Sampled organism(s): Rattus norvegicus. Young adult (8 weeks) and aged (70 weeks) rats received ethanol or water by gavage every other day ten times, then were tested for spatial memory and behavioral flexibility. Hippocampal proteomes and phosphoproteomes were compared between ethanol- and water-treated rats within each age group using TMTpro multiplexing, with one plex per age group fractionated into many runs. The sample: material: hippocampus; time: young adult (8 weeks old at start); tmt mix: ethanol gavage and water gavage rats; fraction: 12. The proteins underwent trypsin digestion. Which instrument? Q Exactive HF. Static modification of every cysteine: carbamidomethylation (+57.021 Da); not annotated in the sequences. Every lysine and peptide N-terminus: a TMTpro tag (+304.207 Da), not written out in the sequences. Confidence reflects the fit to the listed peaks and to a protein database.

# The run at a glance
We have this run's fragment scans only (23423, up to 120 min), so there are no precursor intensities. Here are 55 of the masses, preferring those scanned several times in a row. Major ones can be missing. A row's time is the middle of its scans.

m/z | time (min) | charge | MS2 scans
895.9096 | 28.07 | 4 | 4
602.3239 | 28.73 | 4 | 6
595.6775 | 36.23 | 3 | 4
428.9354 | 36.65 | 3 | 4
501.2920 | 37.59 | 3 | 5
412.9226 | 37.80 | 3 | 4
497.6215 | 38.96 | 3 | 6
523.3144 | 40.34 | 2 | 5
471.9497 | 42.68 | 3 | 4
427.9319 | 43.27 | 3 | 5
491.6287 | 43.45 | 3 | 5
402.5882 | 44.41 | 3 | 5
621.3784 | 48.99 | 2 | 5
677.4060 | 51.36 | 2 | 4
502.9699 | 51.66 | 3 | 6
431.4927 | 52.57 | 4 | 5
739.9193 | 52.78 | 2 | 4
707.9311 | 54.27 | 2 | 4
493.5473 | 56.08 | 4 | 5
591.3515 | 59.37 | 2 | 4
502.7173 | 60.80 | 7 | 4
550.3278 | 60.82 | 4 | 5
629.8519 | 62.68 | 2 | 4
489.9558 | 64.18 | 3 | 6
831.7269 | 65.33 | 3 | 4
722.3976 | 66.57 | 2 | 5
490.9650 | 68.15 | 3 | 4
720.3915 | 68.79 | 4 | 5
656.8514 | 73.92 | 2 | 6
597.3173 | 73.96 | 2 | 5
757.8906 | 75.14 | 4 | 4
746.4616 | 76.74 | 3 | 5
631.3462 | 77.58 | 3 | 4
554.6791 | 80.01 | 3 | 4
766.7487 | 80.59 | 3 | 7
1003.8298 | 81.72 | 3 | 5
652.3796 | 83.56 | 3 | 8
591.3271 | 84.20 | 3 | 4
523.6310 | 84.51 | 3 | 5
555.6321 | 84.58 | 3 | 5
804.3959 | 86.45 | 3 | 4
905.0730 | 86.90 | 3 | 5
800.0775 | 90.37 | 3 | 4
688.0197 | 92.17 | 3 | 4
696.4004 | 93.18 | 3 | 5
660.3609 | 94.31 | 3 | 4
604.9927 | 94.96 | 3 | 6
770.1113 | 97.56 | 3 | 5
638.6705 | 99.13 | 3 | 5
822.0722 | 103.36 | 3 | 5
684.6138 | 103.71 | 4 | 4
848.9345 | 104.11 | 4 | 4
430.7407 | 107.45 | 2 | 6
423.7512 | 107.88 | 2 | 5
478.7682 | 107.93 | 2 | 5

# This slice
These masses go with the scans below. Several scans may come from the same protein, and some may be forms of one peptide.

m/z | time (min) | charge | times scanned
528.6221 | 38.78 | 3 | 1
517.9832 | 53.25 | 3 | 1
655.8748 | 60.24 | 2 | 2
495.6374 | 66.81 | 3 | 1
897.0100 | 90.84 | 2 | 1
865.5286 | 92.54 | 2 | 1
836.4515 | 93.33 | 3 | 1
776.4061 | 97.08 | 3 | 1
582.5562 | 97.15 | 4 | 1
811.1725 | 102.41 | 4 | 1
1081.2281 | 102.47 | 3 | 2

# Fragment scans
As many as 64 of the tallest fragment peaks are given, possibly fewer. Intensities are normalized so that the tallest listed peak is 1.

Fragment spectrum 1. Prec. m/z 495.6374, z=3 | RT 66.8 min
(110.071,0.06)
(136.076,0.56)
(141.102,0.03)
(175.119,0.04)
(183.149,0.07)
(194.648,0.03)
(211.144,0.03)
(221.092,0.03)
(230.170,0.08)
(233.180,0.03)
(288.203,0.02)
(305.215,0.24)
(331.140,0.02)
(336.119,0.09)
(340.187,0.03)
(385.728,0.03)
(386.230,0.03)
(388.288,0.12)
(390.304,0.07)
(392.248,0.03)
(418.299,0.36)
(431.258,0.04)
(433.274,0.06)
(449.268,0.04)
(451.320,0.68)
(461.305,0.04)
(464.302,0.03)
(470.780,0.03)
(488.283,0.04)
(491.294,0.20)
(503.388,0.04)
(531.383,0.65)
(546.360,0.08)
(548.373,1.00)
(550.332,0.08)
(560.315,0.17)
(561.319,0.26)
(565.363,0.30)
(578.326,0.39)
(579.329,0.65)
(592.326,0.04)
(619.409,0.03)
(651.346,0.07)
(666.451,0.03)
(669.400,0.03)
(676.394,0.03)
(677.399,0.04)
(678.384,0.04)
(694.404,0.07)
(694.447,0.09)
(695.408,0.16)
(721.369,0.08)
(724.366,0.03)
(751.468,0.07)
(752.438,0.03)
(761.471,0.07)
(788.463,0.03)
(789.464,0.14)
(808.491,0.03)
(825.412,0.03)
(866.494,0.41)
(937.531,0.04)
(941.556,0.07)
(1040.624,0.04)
Candidate: LLYGDAPK
Probability: 0.99
From: Ras-specific guanine nucleotide-releasing factor 1 (Rasgrf1, P28818)
Ion assignments: 136.076: immonium Y, 221.092: YG internal, 305.215: intact tag, 336.119: YGD internal, 390.304: a1, 418.299: b1, 451.320: y1, 503.388: a2, 531.383: b2, 548.373: y2, 619.409: y3, 666.451: a3, 694.447: b3, 751.468: b4, 866.494: b5, 937.531: b6

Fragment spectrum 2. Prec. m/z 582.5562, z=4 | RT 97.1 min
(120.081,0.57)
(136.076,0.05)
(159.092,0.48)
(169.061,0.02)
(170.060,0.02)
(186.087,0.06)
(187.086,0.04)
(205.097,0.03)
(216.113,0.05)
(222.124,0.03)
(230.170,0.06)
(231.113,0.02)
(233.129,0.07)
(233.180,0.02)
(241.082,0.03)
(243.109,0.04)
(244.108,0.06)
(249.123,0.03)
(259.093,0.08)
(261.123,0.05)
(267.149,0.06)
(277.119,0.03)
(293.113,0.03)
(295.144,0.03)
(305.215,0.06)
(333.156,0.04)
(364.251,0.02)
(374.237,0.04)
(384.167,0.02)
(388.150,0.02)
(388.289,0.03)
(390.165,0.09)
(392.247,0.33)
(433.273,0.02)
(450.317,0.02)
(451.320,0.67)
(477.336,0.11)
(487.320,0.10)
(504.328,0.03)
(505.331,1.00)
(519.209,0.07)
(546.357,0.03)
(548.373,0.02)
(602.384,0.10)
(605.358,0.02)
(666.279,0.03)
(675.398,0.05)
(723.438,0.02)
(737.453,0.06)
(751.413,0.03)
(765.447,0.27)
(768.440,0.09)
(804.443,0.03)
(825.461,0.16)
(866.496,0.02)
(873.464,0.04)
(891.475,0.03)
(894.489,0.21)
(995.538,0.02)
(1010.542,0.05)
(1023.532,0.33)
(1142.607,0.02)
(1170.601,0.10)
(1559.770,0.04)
Candidate: SIPYEEFFGQGWMK
Probability: 0.99
From: Ras-specific guanine nucleotide-releasing factor 1 (Rasgrf1, P28818)
Ion assignments: 120.081: immonium F, 136.076: immonium Y, 159.092: immonium W, 186.087: GQ internal, 205.097: FG internal, 216.113: GW-CO internal, 233.129: PY-CO internal, 241.082: EE-H2O internal, 243.109: GQG internal, 244.108: GW internal, 249.123: EF-CO internal, 259.093: EE internal, 261.123: PY internal, 267.149: FF-CO internal, 277.119: EF internal, 293.113: YE internal, 295.144: FF internal, 305.215: intact tag, 333.156: FGQ internal, 364.251: a1, 390.165: PYE internal, 392.247: b1, 451.320: y1, 477.336: a2, 487.320: b2-H2O, 505.331: b2, 519.209: PYEE internal, 602.384: b3, 666.279: PYEEF internal, 737.453: a4, 751.413: y3-NH3, 765.447: b4, 768.440: y3, 825.461: y4, 866.496: a5, 894.489: b5, 995.538: a6, 1010.542: y6, 1023.532: b6, 1142.607: a7, 1170.601: b7, 1559.770: b11

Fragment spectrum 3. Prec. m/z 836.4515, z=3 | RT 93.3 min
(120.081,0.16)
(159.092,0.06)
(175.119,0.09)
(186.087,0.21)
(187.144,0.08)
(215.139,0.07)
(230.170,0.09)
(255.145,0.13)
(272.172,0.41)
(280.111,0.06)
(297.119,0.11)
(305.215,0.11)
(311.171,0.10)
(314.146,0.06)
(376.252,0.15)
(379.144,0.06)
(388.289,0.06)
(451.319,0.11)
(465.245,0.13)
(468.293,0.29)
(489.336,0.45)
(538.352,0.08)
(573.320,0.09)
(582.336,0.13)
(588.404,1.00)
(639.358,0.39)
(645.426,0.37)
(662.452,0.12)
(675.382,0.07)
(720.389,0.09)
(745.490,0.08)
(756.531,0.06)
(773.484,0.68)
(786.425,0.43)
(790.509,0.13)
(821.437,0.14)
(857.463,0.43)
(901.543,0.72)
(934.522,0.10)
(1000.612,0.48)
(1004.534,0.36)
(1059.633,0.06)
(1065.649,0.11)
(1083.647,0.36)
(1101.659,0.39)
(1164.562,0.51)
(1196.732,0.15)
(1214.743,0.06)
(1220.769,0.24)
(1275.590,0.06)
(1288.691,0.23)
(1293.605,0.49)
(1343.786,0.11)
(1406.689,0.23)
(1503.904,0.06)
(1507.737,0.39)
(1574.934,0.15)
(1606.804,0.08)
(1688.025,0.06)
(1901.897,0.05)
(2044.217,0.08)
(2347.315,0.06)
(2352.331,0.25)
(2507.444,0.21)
Candidate: ALVGQQVTLECFAFGNPVPR
Probability: 0.99
From: Contactin-2 (Cntn2, P22063)
Ion assignments: 120.081: immonium F, 175.119: y1, 186.087: GQ internal, 187.144: TL-CO internal, 215.139: TL internal, 255.145: y2-NH3, 272.172: y2, 305.215: intact tag, 311.171: NPV internal, 314.146: GQQ internal, 376.252: b1, 379.144: CFA internal, 468.293: y4, 489.336: b2, 582.336: y5, 588.404: b3, 639.358: y6, 645.426: b4, 745.490: a5, 773.484: b5, 786.425: y7, 857.463: y8, 901.543: b6, 1000.612: b7, 1004.534: y9, 1083.647: b8-H2O, 1101.659: b8, 1164.562: y10, 1196.732: b9-H2O, 1214.743: b9, 1275.590: y11-H2O, 1293.605: y11, 1343.786: b10, 1406.689: y12, 1507.737: y13, 1606.804: y14

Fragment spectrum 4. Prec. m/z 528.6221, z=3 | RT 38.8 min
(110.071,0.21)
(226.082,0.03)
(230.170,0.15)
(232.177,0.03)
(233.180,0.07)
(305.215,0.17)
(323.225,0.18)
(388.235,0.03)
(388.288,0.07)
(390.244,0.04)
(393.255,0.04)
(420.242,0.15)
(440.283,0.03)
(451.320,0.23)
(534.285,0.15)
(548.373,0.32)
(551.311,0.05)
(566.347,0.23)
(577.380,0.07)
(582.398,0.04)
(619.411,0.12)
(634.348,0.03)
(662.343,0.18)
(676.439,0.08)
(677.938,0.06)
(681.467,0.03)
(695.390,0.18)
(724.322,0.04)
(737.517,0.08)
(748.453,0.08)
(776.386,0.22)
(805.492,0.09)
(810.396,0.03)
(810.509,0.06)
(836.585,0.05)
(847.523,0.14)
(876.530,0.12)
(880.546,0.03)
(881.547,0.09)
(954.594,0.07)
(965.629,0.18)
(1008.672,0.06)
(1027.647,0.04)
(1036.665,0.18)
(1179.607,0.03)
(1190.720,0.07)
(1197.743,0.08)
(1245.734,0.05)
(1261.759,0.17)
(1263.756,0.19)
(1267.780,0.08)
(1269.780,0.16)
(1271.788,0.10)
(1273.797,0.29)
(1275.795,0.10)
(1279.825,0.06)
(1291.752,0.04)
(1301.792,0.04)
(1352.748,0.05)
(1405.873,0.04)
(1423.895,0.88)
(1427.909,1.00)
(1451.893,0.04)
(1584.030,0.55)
Candidate: DNQNLEDK
Probability: 0.99
From: Homer protein homolog 2 (Homer2, O88801)
Ion assignments: 305.215: intact tag, 420.242: b1, 451.320: y1, 534.285: b2, 566.347: y2, 634.348: a3, 662.343: b3, 695.390: y3, 776.386: b4

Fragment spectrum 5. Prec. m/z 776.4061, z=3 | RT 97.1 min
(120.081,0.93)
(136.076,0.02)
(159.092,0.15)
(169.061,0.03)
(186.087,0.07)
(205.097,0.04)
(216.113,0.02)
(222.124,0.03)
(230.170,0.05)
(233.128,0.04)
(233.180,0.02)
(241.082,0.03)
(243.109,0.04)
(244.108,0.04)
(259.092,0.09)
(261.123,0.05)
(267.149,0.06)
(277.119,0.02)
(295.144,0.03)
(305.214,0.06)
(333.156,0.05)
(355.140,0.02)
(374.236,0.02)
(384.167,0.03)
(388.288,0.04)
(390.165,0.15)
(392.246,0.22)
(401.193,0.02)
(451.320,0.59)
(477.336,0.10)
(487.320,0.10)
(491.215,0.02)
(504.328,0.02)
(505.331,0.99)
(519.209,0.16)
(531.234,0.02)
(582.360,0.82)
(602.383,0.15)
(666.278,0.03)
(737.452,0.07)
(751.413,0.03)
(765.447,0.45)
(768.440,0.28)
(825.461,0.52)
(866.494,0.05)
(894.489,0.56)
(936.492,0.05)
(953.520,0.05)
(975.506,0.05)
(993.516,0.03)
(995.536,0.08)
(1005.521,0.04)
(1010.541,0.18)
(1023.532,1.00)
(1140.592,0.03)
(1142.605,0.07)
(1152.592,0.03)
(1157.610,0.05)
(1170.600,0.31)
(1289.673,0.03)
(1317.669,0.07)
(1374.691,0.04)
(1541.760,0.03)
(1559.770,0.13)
The same neutral mass as scan 2, at another charge and at about the same time. Recurring here: scan 2's b5, b6, b7, b11, y1, y3, y4 and y6.
Candidate: SIPYEEFFGQGWMK
Probability: 0.99
From: Ras-specific guanine nucleotide-releasing factor 1 (Rasgrf1, P28818)
Ion assignments: 120.081: immonium F, 136.076: immonium Y, 159.092: immonium W, 186.087: GQ internal, 205.097: FG internal, 216.113: GW-CO internal, 233.128: PY-CO internal, 241.082: EE-H2O internal, 243.109: GQG internal, 244.108: GW internal, 259.092: EE internal, 261.123: PY internal, 267.149: FF-CO internal, 277.119: EF internal, 295.144: FF internal, 305.214: intact tag, 333.156: FGQ internal, 390.165: PYE internal, 392.246: b1, 451.320: y1, 477.336: a2, 487.320: b2-H2O, 505.331: b2, 519.209: PYEE internal, 582.360: y2, 602.383: b3, 666.278: PYEEF internal, 737.452: a4, 751.413: y3-NH3, 765.447: b4, 768.440: y3, 825.461: y4, 866.494: a5, 894.489: b5, 936.492: y5-NH3, 953.520: y5, 993.516: y6-NH3, 995.536: a6, 1005.521: b6-H2O, 1010.541: y6, 1023.532: b6, 1140.592: y7-NH3, 1142.605: a7, 1152.592: b7-H2O, 1157.610: y7, 1170.600: b7, 1289.673: a8, 1317.669: b8, 1374.691: b9, 1541.760: b11-H2O, 1559.770: b11

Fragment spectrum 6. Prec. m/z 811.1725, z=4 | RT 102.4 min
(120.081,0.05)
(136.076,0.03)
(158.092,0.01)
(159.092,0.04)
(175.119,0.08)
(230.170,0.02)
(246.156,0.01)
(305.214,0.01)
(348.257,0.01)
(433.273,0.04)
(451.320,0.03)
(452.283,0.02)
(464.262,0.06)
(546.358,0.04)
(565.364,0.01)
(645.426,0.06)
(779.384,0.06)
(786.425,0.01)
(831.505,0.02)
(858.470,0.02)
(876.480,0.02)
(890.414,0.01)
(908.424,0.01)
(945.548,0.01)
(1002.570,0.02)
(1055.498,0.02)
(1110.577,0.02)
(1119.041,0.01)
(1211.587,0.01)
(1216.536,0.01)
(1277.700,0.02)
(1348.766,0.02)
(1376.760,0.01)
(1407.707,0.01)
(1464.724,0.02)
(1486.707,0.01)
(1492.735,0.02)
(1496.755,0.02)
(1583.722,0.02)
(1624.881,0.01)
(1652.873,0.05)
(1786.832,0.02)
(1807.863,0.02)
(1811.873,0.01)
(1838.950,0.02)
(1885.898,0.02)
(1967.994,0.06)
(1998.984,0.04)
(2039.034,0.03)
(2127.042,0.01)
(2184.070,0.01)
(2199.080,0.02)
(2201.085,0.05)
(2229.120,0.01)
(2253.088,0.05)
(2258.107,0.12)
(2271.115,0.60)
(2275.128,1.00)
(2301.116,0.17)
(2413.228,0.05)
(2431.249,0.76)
Relative to scan 3, this peptide measures about 734.33 Da heavier. The peaks in common include that scan's y1 and y7. Shifted by that mass: that scan's b1 to 1110.577 (b7 here).
Candidate: FPPETYALVGQQVTLECFAFGNPVPR
Probability: 0.60
From: Contactin-2 (Cntn2, P22063), if the peptide is right
Ion assignments: 120.081: immonium F, 136.076: immonium Y, 158.092: y1-NH3, 175.119: y1, 305.214: intact tag, 452.283: b1, 786.425: y7, 858.470: b5-H2O, 876.480: b5, 1110.577: b7

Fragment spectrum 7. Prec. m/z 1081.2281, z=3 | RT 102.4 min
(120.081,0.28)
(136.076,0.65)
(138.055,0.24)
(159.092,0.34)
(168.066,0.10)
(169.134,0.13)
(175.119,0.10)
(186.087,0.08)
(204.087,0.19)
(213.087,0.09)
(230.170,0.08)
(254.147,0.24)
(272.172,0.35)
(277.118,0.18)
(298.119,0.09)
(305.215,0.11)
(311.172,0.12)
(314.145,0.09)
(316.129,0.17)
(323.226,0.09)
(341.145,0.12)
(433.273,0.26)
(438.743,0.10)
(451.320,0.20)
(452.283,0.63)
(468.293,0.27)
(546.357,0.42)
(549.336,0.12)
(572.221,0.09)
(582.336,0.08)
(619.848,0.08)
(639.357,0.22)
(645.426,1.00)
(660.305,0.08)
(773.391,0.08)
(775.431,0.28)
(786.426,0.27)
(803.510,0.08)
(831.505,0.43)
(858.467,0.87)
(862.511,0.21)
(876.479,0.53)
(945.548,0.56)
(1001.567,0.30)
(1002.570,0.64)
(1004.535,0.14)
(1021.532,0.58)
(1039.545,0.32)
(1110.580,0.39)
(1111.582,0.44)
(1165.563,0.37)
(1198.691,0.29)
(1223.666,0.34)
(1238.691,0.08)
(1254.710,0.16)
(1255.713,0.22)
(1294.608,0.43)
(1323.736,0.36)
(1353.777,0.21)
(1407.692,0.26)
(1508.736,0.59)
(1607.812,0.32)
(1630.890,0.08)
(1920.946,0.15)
Compared with scan 3, the neutral mass is about 734.33 Da heavier. Shared peaks include scan 3's y1, y2, y4, y5, y6, y7 and y9. Shifted by that mass: that scan's b1 to 1110.580 (b7 here), b2 to 1223.666 (b8 here).
Candidate: FPPETYALVGQQVTLECFAFGNPVPR
Probability: 0.99
From: Contactin-2 (Cntn2, P22063)
Ion assignments: 120.081: immonium F, 136.076: immonium Y, 175.119: y1, 272.172: y2, 305.215: intact tag, 311.172: NPV internal, 314.145: GQQ internal, 452.283: b1, 468.293: y4, 549.336: b2, 582.336: y5, 639.357: y6, 775.431: b4, 786.426: y7, 858.467: b5-H2O, 876.479: b5, 1004.535: y9, 1021.532: b6-H2O, 1039.545: b6, 1110.580: b7, 1111.582: b7 isotope, 1223.666: b8

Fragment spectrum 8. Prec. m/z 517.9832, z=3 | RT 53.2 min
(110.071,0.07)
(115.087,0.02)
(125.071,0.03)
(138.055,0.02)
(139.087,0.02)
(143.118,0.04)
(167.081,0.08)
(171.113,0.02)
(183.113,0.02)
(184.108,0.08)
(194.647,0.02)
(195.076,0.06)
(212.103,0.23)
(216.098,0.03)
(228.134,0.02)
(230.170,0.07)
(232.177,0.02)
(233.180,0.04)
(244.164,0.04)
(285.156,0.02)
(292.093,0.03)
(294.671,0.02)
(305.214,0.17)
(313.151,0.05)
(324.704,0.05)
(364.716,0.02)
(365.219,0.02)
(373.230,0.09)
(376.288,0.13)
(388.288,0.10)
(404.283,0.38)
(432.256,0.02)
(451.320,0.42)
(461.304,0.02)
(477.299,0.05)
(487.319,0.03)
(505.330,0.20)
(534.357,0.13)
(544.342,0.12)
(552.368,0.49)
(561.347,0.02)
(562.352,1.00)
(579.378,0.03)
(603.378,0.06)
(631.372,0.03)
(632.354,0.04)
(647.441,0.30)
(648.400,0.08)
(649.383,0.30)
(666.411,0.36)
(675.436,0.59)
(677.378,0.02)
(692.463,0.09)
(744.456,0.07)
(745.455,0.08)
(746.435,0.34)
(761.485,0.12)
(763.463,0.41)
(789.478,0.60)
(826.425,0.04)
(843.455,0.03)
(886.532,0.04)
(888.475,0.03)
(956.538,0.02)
Candidate: VTGLNPNTK
Probability: 0.99
From: Contactin-2 (Cntn2, P22063)
Ion assignments: 143.118: GL-CO internal, 171.113: GL internal, 184.108: NP-CO internal, 212.103: NP internal, 216.098: NT internal, 228.134: LN internal, 285.156: GLN internal, 305.214: intact tag, 313.151: PNT internal, 324.704: y3-H2O++, 373.230: y4-H2O++, 376.288: a1, 404.283: b1, 451.320: y1, 487.319: b2-H2O, 505.330: b2, 534.357: a3, 544.342: b3-H2O, 552.368: y2, 562.352: b3, 647.441: a4, 648.400: y3-H2O, 649.383: y3-NH3, 666.411: y3, 675.436: b4, 745.455: y4-H2O, 746.435: y4-NH3, 761.485: a5, 763.463: y4, 789.478: b5, 886.532: b6

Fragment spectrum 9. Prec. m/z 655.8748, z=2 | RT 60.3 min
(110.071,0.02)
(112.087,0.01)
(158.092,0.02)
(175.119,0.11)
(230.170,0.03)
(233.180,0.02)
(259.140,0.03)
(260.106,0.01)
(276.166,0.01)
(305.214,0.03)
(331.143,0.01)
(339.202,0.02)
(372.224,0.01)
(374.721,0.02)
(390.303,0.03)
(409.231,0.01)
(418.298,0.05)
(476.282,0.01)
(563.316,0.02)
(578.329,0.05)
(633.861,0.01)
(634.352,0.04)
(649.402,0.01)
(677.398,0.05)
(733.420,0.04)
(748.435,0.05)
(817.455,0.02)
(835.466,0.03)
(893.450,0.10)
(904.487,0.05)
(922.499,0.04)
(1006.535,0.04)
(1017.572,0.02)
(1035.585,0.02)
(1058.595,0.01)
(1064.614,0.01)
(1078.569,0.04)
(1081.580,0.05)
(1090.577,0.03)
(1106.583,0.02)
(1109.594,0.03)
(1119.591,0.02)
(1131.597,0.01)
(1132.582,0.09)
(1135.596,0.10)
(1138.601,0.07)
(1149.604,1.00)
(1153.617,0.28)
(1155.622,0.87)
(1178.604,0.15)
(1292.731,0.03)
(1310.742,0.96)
Candidate: LCVASSLTR
Probability: 0.99
From: Ras-specific guanine nucleotide-releasing factor 1 (Rasgrf1, P28818)
Ion assignments: 112.087: immonium R-NH3, 158.092: y1-NH3, 175.119: y1, 259.140: y2-NH3, 276.166: y2, 305.214: intact tag, 372.224: y3-NH3, 390.303: a1, 418.298: b1, 476.282: y4, 563.316: y5, 578.329: b2, 634.352: y6, 649.402: a3, 677.398: b3, 733.420: y7, 748.435: b4, 817.455: b5-H2O, 835.466: b5, 893.450: y8, 904.487: b6-H2O, 922.499: b6, 1017.572: b7-H2O, 1035.585: b7, 1310.742: p

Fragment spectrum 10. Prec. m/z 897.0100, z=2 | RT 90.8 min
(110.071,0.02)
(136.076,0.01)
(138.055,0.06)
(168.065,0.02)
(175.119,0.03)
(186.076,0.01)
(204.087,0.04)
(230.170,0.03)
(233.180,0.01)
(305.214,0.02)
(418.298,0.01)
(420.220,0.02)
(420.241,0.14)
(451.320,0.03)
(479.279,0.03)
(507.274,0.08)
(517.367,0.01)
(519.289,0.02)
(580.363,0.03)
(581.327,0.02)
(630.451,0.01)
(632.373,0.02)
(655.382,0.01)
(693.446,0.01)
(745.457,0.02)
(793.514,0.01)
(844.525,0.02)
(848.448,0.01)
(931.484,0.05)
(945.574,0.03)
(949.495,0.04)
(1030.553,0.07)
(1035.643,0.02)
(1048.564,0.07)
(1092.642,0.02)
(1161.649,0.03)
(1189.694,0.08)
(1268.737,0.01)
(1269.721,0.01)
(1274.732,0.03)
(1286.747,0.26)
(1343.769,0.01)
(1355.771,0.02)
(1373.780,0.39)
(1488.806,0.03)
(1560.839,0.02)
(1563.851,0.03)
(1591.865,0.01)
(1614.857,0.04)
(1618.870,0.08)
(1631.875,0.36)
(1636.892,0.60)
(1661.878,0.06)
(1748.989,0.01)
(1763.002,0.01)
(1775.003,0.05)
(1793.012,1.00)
Candidate: DSPPFTVILVASSR
Probability: 0.99
From: Ras-specific guanine nucleotide-releasing factor 1 (Rasgrf1, P28818)
Ion assignments: 175.119: y1, 305.214: intact tag, 420.220: y4, 420.241: b1, 479.279: a2, 507.274: b2, 519.289: y5, 632.373: y6, 655.382: PPFTVI internal, 745.457: y7, 844.525: y8, 848.448: b5, 931.484: b6-H2O, 945.574: y9, 949.495: b6, 1030.553: b7-H2O, 1048.564: b7, 1092.642: y10, 1161.649: b8, 1189.694: y11, 1268.737: y12-H2O, 1269.721: y12-NH3, 1274.732: b9, 1286.747: y12, 1793.012: p

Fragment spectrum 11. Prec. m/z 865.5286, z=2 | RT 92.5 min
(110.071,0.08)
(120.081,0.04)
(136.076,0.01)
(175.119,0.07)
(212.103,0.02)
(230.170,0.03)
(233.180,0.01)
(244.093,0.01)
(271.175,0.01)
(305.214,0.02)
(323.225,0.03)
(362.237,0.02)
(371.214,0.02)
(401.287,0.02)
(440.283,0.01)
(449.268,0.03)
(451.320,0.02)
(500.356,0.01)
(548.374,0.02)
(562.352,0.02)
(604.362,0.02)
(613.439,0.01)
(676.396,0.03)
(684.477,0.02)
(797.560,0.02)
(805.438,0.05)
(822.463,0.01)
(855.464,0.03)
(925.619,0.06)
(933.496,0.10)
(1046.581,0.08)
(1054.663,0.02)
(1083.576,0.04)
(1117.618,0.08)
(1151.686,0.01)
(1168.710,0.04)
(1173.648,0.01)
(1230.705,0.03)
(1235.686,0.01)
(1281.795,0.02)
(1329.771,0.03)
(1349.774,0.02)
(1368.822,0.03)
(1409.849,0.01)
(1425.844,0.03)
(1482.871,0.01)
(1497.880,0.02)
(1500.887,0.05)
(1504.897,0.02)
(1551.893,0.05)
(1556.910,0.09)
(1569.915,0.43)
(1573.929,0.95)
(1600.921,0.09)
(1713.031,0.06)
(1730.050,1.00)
Candidate: GSLNEQIALVLIR
Probability: 0.99
From: Acyl-CoA-binding domain-containing protein 5 (Acbd5, A0FKI7)
Ion assignments: 175.119: y1, 271.175: y2-NH3, 305.214: intact tag, 362.237: b1, 401.287: y3, 449.268: b2, 500.356: y4, 562.352: b3, 613.439: y5, 676.396: b4, 684.477: y6, 797.560: y7, 805.438: b5, 925.619: y8, 933.496: b6, 1046.581: b7, 1054.663: y9, 1117.618: b8, 1151.686: y10-NH3, 1168.710: y10, 1230.705: b9, 1281.795: y11, 1329.771: b10, 1368.822: y12, 1730.050: p

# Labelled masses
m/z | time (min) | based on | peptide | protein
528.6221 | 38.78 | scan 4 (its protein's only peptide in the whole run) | DNQNLEDK | Homer2 (rests on one peptide)
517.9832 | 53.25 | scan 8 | VTGLNPNTK | Cntn2
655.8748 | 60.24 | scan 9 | LCVASSLTR | Rasgrf1
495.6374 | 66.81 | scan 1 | LLYGDAPK | Rasgrf1
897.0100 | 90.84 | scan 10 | DSPPFTVILVASSR | Rasgrf1
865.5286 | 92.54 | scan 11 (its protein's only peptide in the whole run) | GSLNEQIALVLIR | Acbd5 (rests on one peptide)
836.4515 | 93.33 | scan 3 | ALVGQQVTLECFAFGNPVPR | Cntn2
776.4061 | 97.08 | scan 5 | SIPYEEFFGQGWMK | Rasgrf1
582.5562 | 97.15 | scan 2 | SIPYEEFFGQGWMK | Rasgrf1
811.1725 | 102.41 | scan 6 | FPPETYALVGQQVTLECFAFGNPVPR (uncertain) | Cntn2, if the peptide is right
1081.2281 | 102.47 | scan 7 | FPPETYALVGQQVTLECFAFGNPVPR | Cntn2

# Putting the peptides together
- Scans 1, 2, 5, 9 and 10: 4 peptides of Ras-specific guanine nucleotide-releasing factor 1 (Rasgrf1, P28818). These scans cover residues 554-567, 704-711, 783-791 and 1027-1040 of its 1244 residues.
- Scans 3, 7 and 8: 3 peptides of Contactin-2 (Cntn2, P22063). These scans cover residues 247-272 and 877-885 of its 1040 residues. Scan 6 may belong here too.